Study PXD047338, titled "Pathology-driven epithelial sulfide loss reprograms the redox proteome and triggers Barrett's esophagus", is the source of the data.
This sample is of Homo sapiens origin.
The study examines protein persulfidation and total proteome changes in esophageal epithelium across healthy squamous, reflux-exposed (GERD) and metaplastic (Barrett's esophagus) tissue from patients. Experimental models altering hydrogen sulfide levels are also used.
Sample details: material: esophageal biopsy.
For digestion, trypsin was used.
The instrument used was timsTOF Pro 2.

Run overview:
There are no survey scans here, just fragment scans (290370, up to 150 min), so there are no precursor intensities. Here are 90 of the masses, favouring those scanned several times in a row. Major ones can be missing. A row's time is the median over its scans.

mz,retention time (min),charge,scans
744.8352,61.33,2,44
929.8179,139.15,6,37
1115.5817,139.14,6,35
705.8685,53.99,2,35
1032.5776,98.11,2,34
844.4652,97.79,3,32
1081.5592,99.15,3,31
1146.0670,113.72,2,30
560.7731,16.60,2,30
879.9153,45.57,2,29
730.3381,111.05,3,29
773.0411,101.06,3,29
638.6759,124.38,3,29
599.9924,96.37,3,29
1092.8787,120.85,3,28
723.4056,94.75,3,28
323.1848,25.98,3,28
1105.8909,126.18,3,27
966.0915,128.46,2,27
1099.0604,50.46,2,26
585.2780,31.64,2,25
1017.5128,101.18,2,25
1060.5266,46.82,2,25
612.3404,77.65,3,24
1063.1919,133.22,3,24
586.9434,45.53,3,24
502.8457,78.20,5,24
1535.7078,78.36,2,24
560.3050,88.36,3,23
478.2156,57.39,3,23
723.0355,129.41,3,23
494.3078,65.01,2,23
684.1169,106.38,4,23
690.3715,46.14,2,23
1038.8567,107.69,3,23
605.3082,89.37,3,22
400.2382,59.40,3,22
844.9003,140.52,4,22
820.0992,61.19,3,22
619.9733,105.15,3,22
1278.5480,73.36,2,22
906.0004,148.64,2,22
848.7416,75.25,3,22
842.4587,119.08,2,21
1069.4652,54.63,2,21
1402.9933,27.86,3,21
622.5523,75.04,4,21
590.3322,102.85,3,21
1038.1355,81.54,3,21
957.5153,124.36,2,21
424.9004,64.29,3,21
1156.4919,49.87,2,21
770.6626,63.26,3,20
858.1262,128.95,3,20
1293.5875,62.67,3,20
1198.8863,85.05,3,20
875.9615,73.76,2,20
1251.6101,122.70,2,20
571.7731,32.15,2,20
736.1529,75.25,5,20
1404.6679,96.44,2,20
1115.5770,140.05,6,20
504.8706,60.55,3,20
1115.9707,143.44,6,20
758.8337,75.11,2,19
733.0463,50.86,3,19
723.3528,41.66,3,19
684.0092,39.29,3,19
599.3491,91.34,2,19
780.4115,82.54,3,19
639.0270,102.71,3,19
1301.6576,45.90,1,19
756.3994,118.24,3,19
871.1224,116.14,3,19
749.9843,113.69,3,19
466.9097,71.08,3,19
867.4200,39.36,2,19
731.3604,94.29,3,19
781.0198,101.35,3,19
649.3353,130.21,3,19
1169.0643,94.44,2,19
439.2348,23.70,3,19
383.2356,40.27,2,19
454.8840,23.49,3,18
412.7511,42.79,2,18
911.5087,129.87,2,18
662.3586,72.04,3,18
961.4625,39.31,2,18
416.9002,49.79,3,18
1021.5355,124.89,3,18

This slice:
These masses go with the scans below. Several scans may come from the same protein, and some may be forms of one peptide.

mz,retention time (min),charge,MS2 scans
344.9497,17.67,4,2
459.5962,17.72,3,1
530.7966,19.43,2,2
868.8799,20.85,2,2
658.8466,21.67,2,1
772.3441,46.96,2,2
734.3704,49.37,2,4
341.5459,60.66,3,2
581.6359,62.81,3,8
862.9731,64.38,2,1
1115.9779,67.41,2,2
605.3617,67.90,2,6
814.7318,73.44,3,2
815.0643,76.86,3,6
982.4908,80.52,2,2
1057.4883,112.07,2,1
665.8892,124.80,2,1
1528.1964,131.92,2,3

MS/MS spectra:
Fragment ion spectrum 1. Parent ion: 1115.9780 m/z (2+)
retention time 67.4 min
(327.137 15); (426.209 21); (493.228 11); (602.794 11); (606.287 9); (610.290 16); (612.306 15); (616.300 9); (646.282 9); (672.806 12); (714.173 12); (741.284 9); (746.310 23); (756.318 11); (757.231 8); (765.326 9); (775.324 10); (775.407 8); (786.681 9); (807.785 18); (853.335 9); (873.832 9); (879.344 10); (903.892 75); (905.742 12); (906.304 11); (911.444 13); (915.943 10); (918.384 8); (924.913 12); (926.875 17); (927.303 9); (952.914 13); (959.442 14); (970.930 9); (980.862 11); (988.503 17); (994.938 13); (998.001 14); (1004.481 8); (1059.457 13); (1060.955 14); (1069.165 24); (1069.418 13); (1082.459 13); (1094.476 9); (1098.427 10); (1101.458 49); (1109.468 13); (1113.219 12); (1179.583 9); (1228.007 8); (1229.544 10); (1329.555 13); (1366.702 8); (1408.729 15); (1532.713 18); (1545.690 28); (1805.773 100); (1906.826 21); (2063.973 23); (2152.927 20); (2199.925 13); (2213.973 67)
Peak annotations: 1101.46 [y9+], 1329.56 [y11+], 1805.77 [y15+], 952.91 [y16++], 327.14 [b2+], 426.21 [b3+], 610.29 [b5+]
Peptide: YYVPSYEEVM(ox)NTNYSEAR
Estimated probability: 0.90
Close rivals: none close
Protein: Transmembrane protein 51 (TMEM51, Q9NW97)

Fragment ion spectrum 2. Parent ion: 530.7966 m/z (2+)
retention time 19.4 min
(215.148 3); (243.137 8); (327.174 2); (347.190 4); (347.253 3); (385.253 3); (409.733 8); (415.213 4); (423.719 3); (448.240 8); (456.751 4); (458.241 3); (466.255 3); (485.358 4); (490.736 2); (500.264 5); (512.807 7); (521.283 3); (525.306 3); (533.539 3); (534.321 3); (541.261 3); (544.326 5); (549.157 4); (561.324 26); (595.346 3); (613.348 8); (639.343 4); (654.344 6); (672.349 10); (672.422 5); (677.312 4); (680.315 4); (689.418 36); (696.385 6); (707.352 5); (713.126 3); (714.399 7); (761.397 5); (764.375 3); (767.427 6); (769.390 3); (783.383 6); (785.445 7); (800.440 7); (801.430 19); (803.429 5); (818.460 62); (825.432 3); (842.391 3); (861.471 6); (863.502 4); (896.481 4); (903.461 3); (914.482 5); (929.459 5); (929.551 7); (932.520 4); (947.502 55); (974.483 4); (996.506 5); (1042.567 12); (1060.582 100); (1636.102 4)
Peak annotations: 347.19 [y3+], 448.24 [y4+], 561.32 [y5+], 689.42 [y6+], 818.46 [y7+], 409.73 [y7++], 947.50 [y8+], 243.14 [b2+], 500.26 [b4+], 613.35 [b5+], 714.40 [b6+], 785.45 [b7+], 914.48 [b8+], 800.44 [y7-H2O+], 801.43 [y7-NH3+], 595.35 [b5-H2O+], 696.39 [b6-H2O+], 767.43 [b7-H2O+], 896.48 [b8-H2O+], 1060.58 [precursor+]
Peptide: LEEKLTAEK
Estimated probability: 0.99
Close rivals: none close
Protein: Serpin B3 (SERPINB3, P29508) (or a close relative)

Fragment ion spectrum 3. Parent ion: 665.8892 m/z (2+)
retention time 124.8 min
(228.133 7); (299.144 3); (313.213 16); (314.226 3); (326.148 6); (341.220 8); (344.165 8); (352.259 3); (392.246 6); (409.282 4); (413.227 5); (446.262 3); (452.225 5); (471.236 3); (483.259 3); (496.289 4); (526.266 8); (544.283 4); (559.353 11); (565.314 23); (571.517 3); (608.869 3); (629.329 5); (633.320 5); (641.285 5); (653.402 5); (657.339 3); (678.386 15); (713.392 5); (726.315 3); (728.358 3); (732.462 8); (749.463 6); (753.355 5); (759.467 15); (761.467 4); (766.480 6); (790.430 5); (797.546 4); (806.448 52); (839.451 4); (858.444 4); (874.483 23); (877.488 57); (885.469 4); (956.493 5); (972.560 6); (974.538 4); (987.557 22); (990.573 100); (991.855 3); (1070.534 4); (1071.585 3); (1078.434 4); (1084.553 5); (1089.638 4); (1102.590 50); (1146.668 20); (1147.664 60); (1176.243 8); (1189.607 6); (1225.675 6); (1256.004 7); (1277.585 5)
Peak annotations: 452.23 [y3+], 565.31 [y4+], 678.39 [y5+], 806.45 [y6+], 877.49 [y7+], 990.57 [y8+], 1089.64 [y9+], 1146.67 [y10+], 341.22 [b4+], 653.40 [b7+], 766.48 [b8+], 972.56 [y8-H2O+], 749.46 [b8-NH3+]
Peptide: ALGVLAQLIW(kyn)SR
Estimated probability: 0.85
Close rivals: none close
Protein: Citrate synthase, mitochondrial (CS, O75390)

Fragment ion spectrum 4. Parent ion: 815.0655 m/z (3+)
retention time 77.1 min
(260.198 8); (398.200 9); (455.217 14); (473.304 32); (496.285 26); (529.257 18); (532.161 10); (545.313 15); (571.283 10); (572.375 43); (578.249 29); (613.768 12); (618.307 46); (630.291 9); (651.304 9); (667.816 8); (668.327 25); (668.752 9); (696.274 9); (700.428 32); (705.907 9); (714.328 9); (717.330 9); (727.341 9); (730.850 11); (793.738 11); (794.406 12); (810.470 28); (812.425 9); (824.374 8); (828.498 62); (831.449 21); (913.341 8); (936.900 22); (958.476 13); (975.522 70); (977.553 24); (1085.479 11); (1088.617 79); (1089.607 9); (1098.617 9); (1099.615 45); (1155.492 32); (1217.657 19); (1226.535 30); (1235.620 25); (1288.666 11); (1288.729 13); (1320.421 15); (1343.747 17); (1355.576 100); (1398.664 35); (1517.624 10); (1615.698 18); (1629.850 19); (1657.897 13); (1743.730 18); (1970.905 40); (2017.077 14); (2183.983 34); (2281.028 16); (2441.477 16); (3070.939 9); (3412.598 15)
Peak annotations: 260.20 [y2+], 473.30 [y4+], 572.38 [y5+], 700.43 [y6+], 828.50 [y7+], 975.52 [y8+], 1088.62 [y9+], 1217.66 [y10+], 496.29 [b5+], 668.33 [b7+], 1155.49 [b12+], 578.25 [b12++], 1226.54 [b13+], 613.77 [b13++], 1355.58 [b14+], 1615.70 [b16+], 1743.73 [b17+], 1970.91 [b19+], 2183.98 [b21+], 651.30 [b7-NH3+]
Peptide: KNPGVGN(deam)GDDEAAELM(ox)QQVNVLK
Estimated probability: 0.95
Close rivals: none close
Protein: Microtubule-associated protein RP/EB family member 1 (MAPRE1, Q15691)

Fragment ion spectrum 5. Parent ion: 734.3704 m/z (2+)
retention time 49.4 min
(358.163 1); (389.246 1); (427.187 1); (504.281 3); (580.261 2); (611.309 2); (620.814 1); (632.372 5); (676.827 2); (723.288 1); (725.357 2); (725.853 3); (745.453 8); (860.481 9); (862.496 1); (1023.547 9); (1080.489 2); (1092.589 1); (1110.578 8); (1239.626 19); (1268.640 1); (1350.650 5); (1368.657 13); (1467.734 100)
Peak annotations: 389.25 [y3+], 504.28 [y4+], 632.37 [y5+], 745.45 [y6+], 860.48 [y7+], 1023.55 [y8+], 1110.58 [y9+], 1239.63 [y10+], 1368.66 [y11+], 358.16 [b3+], 723.29 [b6+], 1092.59 [y9-H2O+], 611.31 [y10-H2O++], 1350.65 [y11-H2O+], 427.19 [b4-H2O+], 725.36 [precursor-H2O++], 725.85 [precursor-NH3++], 1467.73 [precursor+]
Peptide: VEESYDLKDTLR
Estimated probability: 0.99
Close rivals: none close
Protein: Serpin B3 (SERPINB3, P29508)

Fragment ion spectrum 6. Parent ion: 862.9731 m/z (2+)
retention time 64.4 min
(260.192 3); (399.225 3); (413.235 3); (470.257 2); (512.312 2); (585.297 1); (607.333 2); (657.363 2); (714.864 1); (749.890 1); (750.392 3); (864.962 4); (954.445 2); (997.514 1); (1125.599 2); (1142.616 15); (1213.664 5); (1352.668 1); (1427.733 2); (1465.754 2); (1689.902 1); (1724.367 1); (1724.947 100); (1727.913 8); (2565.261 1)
Peak annotations: 260.19 [y2+], 1142.62 [y10+], 1213.66 [y11+], 607.33 [y11++], 1427.73 [y13+], 749.89 [y14++], 413.24 [b4+], 512.31 [b5+], 1465.75 [b14+], 1125.60 [y10-NH3+], 1724.95 [precursor+]
Peptide: LIADVAPSAIRENDIK
Estimated probability: 0.90
Close rivals: none close
Protein: Flap endonuclease 1 (FEN1, P39748)

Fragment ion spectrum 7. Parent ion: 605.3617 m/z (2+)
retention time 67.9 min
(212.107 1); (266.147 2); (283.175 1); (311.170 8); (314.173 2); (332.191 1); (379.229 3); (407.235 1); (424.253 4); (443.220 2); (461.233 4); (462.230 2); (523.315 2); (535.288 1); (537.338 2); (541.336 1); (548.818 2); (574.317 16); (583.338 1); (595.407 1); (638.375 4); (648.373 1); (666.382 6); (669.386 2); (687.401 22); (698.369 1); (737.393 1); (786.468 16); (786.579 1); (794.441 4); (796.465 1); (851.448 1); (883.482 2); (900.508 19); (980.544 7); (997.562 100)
Peak annotations: 332.19 [y3+], 461.23 [y4+], 574.32 [y5+], 687.40 [y6+], 786.47 [y7+], 900.51 [y8+], 997.56 [y9+], 548.82 [y10++], 424.25 [b4+], 443.22 [y4-H2O+], 669.39 [y6-H2O+], 883.48 [y8-NH3+], 980.54 [y9-NH3+], 311.17 [internal VPN], 537.34 [internal PNVLL], 666.38 [internal PNVLLE]
Peptide: IVPNVLLEQGK
Estimated probability: 0.99
Close rivals: none close
Protein: Citrate synthase, mitochondrial (CS, O75390)

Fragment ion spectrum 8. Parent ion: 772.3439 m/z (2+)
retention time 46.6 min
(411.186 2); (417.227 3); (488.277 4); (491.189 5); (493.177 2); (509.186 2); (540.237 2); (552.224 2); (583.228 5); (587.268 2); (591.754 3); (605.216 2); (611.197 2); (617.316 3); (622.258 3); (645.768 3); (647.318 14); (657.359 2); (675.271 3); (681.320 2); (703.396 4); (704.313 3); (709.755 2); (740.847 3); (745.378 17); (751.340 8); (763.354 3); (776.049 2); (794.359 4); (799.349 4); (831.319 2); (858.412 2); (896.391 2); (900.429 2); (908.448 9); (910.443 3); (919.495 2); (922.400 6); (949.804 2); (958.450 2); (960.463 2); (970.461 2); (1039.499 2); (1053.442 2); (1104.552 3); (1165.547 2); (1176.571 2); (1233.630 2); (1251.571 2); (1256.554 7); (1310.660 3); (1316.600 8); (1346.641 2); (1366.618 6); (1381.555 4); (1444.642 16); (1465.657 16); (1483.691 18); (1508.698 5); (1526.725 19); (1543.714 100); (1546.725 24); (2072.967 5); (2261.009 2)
Peak annotations: 647.32 [y5+], 794.36 [y6+], 922.40 [y7+], 1251.57 [y10+], 509.19 [b4+], 417.23 [y3-H2O+], 858.41 [y7-CH4SO+]
Peptide: YESELQM(ox)PDIM(ox)R
Estimated probability: 0.90
Close rivals: none close
Protein: N-alpha-acetyltransferase 30 (NAA30, Q147X3)

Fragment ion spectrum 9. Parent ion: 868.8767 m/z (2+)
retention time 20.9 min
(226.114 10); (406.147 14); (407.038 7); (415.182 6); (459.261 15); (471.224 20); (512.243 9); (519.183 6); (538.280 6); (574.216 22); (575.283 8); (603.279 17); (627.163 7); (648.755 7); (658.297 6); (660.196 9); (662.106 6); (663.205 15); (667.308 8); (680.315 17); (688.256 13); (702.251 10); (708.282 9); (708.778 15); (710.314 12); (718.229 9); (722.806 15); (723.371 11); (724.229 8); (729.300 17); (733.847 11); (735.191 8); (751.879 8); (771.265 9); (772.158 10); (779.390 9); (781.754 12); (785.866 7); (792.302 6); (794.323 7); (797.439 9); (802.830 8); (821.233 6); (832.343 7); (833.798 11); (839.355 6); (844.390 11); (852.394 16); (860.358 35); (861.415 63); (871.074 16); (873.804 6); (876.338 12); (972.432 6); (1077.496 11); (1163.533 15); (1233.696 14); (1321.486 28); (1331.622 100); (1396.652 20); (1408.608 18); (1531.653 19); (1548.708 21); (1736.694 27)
Peak annotations: 861.42 [y8+], 1163.53 [y11+], 1331.62 [y13+], 574.22 [b5+], 876.34 [b8+], 844.39 [y8-NH3+], 860.36 [precursor-NH3++]
Peptide: (ac)-M(ox)ESPASSQPASM(ox)PQSK
Estimated probability: 0.90
Close rivals: none close
Protein: Dual specificity mitogen-activated protein kinase kinase 3 (MAP2K3, P46734)

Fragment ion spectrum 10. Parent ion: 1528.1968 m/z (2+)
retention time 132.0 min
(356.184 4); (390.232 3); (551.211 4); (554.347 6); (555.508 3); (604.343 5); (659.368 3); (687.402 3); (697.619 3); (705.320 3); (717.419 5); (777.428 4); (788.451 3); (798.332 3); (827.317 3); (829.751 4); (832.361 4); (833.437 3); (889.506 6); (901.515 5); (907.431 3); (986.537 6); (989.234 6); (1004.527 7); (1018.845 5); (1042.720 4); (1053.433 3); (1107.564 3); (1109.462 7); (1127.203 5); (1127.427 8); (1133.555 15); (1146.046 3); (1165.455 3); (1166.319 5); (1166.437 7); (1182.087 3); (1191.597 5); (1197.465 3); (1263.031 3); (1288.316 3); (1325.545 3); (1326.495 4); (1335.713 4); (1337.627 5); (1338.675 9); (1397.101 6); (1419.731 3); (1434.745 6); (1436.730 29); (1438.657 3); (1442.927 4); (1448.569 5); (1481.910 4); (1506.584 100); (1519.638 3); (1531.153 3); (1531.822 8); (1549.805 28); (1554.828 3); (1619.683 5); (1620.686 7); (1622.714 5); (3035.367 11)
Peak annotations: 1165.46 [y10+], 1506.58 [y13+], 1619.68 [y14+], 554.35 [b5+], 717.42 [b6+], 788.45 [b7+], 889.51 [b8+], 1004.53 [b9+], 1133.56 [b10+], 1436.73 [b13+], 1549.81 [b14+], 986.54 [b9-H2O+], 1531.82 [b14-H2O+], 1620.69 [y14+ isotope]
Peptide: IVDILYATDEGFVIPDEGGPQEEQEEY
Estimated probability: 0.90
Close rivals: none close
Protein: Microtubule-associated protein RP/EB family member 1 (MAPRE1, Q15691)

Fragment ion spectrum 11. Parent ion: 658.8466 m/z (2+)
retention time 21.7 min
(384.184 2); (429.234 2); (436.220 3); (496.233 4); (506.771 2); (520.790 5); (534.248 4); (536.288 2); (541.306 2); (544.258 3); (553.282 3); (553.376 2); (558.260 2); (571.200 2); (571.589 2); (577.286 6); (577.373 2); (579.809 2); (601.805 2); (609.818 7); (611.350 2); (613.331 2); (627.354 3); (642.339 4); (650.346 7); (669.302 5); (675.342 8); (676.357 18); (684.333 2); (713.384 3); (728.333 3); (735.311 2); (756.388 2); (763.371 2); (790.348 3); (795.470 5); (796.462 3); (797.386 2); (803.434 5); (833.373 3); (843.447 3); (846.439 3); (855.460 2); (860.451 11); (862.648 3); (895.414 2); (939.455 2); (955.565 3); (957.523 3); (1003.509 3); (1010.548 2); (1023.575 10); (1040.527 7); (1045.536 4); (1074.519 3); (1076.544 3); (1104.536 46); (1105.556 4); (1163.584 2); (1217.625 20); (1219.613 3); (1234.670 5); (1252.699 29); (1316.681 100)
Peak annotations: 675.34 [y6+], 803.43 [y7+], 860.45 [y8+], 1104.54 [y10+], 1217.63 [y11+], 642.34 [b6+], 855.46 [b8+], 796.46 [y8-CH4SO+], 843.45 [y8-NH3+], 1040.53 [y10-CH4SO+], 544.26 [y10-NH3++], 496.23 [b5-H2O+], 577.29 [b11-NH3++], 650.35 [precursor-NH3++], 1316.68 [precursor+]
Peptide: VLDEGKVNM(ox)APK
Estimated probability: 0.99
Close rivals: none close
Protein: Transport and Golgi organization protein 1 homolog (MIA3, Q5JRA6)

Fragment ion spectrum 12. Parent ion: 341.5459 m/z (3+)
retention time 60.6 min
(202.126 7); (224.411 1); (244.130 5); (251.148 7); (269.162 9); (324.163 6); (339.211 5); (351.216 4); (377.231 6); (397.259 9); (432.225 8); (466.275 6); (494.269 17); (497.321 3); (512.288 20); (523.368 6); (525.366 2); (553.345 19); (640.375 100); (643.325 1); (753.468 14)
Peak annotations: 397.26 [y3+], 553.35 [y5+], 640.38 [y6+], 753.47 [y7+], 377.23 [y7++], 244.13 [internal SGV], 251.15 [internal LH]
Peptide: GLVLSGVLHK
Estimated probability: 0.90
Close rivals: none close
Protein: Serpin B3 (SERPINB3, P29508)

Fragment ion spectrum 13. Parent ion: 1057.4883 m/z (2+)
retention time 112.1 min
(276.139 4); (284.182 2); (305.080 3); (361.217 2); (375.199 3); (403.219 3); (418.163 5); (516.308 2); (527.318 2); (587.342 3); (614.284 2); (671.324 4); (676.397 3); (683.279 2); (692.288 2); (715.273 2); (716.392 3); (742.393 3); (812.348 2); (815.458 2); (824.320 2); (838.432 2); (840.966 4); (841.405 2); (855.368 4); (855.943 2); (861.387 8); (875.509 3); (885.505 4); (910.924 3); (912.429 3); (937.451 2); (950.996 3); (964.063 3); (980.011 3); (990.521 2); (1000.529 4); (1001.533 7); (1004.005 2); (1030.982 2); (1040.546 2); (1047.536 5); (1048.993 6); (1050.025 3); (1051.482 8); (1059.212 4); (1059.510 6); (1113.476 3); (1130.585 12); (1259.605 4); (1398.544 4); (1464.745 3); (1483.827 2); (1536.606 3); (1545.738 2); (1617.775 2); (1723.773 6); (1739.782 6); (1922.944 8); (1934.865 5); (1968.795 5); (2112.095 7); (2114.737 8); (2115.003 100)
Peak annotations: 516.31 [y4+], 587.34 [y5+], 716.39 [y6+], 815.46 [y7+], 1001.53 [y9+], 1130.59 [y10+], 1259.61 [y11+], 1739.78 [y14+], 276.14 [b2+], 375.20 [b3+], 855.37 [b6+], 861.39 [y14-H2O++], 910.92 [y15-H2O++], 1048.99 [precursor-NH3++]
Peptide: FQVW(ox)DYEEGEVEALLDR
Estimated probability: 0.70
Close rivals: none close
Protein: 5-hydroxymethyl-dUMP N-hydrolase (DNPH1, O43598), if the peptide is right

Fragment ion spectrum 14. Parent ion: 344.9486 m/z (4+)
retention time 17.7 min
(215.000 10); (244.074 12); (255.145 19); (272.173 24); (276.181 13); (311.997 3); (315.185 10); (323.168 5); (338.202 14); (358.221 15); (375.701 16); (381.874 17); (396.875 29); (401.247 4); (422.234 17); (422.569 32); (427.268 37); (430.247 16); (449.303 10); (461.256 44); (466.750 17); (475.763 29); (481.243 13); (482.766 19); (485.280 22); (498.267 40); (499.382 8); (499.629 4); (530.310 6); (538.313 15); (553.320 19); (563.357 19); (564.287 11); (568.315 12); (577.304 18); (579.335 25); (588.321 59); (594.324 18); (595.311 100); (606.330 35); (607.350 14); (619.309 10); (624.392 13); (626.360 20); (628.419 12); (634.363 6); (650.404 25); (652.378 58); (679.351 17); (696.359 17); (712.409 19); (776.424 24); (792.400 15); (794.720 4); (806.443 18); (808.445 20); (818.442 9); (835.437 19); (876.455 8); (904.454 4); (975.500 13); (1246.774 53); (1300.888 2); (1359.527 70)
Peak annotations: 272.17 [y2+], 498.27 [y4+], 595.31 [y5+], 626.36 [b6+], 553.32 [b10++], 255.15 [y2-NH3+], 481.24 [y4-NH3+], 577.30 [y5-H2O+], 835.44 [y7-NH3+], 466.75 [y8-NH3++], 588.32 [y10-NH3++]
Peptide: LASRPTRPPEPR
Estimated probability: 0.90
Close rivals: none close
Protein: La-related protein 1 (LARP1, Q6PKG0)

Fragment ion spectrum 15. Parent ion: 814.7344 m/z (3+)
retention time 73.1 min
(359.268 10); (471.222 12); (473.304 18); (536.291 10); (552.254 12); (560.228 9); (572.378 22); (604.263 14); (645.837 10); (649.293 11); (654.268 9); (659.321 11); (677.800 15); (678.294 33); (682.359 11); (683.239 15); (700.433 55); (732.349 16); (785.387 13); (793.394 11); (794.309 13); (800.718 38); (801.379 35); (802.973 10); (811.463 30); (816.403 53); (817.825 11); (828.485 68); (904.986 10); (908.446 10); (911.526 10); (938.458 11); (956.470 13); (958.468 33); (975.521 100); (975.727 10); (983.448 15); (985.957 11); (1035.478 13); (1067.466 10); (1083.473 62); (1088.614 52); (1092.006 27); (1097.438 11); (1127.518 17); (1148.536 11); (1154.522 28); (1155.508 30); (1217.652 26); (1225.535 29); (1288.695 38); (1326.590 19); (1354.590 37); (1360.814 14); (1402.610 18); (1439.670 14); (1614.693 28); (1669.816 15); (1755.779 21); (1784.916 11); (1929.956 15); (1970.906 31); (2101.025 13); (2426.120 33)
Relative to scan 4, the neutral mass is about 0.99 Da lighter. The peaks in common include scan 4's y4+, y5+, y6+, y7+, y8+, y9+ and y10+. Moved by the same mass: scan 4's b12+ to 1154.52, b13+ to 1225.54, b14+ to 1354.59, b16+ to 1614.69.
Peak annotations: 359.27 [y3+], 473.30 [y4+], 572.38 [y5+], 700.43 [y6+], 828.49 [y7+], 975.52 [y8+], 1088.61 [y9+], 1217.65 [y10+], 1288.70 [y11+], 1083.47 [b11+], 1154.52 [b12+], 1225.54 [b13+], 1354.59 [b14+], 677.80 [b14++], 1614.69 [b16+], 1092.01 [b21++], 1148.54 [b22++], 811.46 [y7-NH3+], 911.53 [y8-CH4SO+], 793.39 [y14-H2O++], 536.29 [b6-NH3+], 604.26 [b13-H2O++], 1326.59 [a14+]
Peptide: KNPGVGNGDDEAAELM(ox)QQVNVLK
Estimated probability: 0.99
Close rivals: none close
Protein: Microtubule-associated protein RP/EB family member 1 (MAPRE1, Q15691)

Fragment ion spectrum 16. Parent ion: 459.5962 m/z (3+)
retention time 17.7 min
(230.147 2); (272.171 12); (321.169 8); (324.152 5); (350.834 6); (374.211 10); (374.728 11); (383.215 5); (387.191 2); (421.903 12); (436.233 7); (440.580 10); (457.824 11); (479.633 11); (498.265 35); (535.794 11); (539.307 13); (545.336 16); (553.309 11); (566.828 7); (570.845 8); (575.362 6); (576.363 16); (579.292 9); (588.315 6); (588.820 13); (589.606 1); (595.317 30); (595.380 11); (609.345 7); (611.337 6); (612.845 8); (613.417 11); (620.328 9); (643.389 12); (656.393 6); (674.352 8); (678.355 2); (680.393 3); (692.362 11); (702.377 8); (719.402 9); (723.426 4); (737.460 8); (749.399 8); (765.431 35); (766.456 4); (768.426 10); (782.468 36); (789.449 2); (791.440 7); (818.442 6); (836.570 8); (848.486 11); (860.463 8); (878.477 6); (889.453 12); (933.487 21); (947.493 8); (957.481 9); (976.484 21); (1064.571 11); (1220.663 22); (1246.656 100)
Same neutral mass as scan 14, in a different charge state and at about the same time. Recurring here: scan 14's b10++, y2+, y4+ and y5+.
Peak annotations: 272.17 [y2+], 498.27 [y4+], 595.32 [y5+], 421.90 [y11+++], 782.47 [b7+], 553.31 [b10++], 588.32 [y10-NH3++], 1246.66 [y11-NH3+], 765.43 [b7-NH3+], 383.22 [b7-NH3++], 324.15 [internal PPE], 678.36 [internal PTRPPE]
Peptide: LASRPTRPPEPR
Estimated probability: 0.90
Close rivals: none close
Protein: La-related protein 1 (LARP1, Q6PKG0)

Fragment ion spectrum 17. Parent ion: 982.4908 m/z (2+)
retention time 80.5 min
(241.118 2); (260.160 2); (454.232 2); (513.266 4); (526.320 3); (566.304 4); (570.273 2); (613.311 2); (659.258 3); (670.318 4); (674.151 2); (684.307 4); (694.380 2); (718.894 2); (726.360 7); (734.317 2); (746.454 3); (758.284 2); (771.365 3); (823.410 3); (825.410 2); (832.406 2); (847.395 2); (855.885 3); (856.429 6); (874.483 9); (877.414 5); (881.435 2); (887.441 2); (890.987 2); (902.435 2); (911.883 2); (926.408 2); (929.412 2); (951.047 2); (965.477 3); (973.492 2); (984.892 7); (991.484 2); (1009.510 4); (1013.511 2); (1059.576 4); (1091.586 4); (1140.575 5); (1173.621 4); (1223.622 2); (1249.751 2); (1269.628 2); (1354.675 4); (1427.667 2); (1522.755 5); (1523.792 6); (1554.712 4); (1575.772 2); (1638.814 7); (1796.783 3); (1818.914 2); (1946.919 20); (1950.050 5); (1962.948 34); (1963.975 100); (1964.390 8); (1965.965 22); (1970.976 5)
Peak annotations: 694.38 [y6+], 823.41 [y7+], 1009.51 [y9+], 454.23 [b4+], 684.31 [b6+], 771.37 [b7+], 973.49 [precursor-H2O++], 1963.98 [precursor+]
Peptide: NPLEETSALSVETPSYVK
Estimated probability: 0.90
Close rivals: none close
Protein: Mucin-20 (MUC20, Q8N307)

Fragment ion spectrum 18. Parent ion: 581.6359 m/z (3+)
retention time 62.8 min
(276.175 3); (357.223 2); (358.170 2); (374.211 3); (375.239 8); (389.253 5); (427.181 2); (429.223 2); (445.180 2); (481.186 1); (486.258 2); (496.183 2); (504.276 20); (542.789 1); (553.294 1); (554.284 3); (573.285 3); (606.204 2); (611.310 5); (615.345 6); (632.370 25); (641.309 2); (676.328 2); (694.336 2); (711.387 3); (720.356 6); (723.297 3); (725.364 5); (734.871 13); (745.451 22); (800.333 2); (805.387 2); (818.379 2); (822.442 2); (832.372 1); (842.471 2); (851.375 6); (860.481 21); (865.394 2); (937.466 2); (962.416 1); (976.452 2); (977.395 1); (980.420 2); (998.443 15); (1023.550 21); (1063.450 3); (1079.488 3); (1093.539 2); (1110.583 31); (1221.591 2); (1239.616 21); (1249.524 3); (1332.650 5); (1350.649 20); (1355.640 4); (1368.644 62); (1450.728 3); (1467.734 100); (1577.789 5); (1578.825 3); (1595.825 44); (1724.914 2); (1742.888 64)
Relative to scan 5, the neutral mass is about 275.16 Da heavier. The peaks in common include scan 5's y3+, y5+, y6+, y7+, y8+, y9+ and y11+. Moved by the same mass: that scan's b6+ to 998.44 (b8+ here).
Peak annotations: 389.25 [y3+], 632.37 [y5+], 745.45 [y6+], 860.48 [y7+], 1023.55 [y8+], 1110.58 [y9+], 1368.64 [y11+], 1467.73 [y12+], 1595.83 [y13+], 276.18 [b2+], 375.24 [b3+], 504.28 [b4+], 720.36 [b6+], 998.44 [b8+], 1239.62 [b10+], 486.26 [y4-H2O+], 615.35 [y5-NH3+], 842.47 [y7-H2O+], 1350.65 [y11-H2O+], 676.33 [y11-NH3++], 1450.73 [y12-NH3+], 725.36 [y12-H2O++], 1577.79 [y13-H2O+], 1578.83 [y13-NH3+], 357.22 [b3-H2O+], 865.39 [b7-H2O+], 980.42 [b8-H2O+], 1093.54 [b9-H2O+], 1221.59 [b10-H2O+], 611.31 [b10-H2O++], 1742.89 [precursor+]
Peptide: FKVEESYDLKDTLR
Estimated probability: 0.99
Close rivals: none close
Protein: Serpin B3 (SERPINB3, P29508)

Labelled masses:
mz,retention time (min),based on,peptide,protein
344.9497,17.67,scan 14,LASRPTRPPEPR,LARP1
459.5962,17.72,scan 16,LASRPTRPPEPR,LARP1
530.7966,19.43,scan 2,LEEKLTAEK,SERPINB3 (or a close relative)
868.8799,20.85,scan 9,(ac)-M(ox)ESPASSQPASM(ox)PQSK,MAP2K3
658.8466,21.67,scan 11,VLDEGKVNM(ox)APK,MIA3
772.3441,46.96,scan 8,YESELQM(ox)PDIM(ox)R,NAA30
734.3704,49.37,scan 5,VEESYDLKDTLR,SERPINB3
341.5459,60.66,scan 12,GLVLSGVLHK,SERPINB3
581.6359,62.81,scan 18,FKVEESYDLKDTLR,SERPINB3
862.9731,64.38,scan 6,LIADVAPSAIRENDIK,FEN1
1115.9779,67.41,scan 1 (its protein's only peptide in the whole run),YYVPSYEEVM(ox)NTNYSEAR,TMEM51 (rests on one peptide)
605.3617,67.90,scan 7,IVPNVLLEQGK,CS
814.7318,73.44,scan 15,KNPGVGNGDDEAAELM(ox)QQVNVLK,MAPRE1
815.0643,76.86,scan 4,KNPGVGN(deam)GDDEAAELM(ox)QQVNVLK,MAPRE1
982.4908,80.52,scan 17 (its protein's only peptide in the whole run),NPLEETSALSVETPSYVK,MUC20 (rests on one peptide)
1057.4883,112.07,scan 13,FQVW(ox)DYEEGEVEALLDR (uncertain),"DNPH1, if the peptide is right"
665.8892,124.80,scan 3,ALGVLAQLIW(kyn)SR,CS
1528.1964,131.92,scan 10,IVDILYATDEGFVIPDEGGPQEEQEEY,MAPRE1

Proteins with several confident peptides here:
- Scans 2, 5, 12 and 18: 4 peptides of Serpin B3 (SERPINB3, P29508). These scans cover residues 257-265, 287-300 and 322-331 of its 390 residues. 1 of the peptides could also come from a close relative.
- Scans 3 and 7: 2 peptides of Citrate synthase, mitochondrial (CS, O75390). These scans cover residues 383-393 and 429-440 of its 466 residues.
- Scans 4, 10 and 15: 2 peptides of Microtubule-associated protein RP/EB family member 1 (MAPRE1, Q15691). These scans cover residues 182-204 and 242-268 of its 268 residues.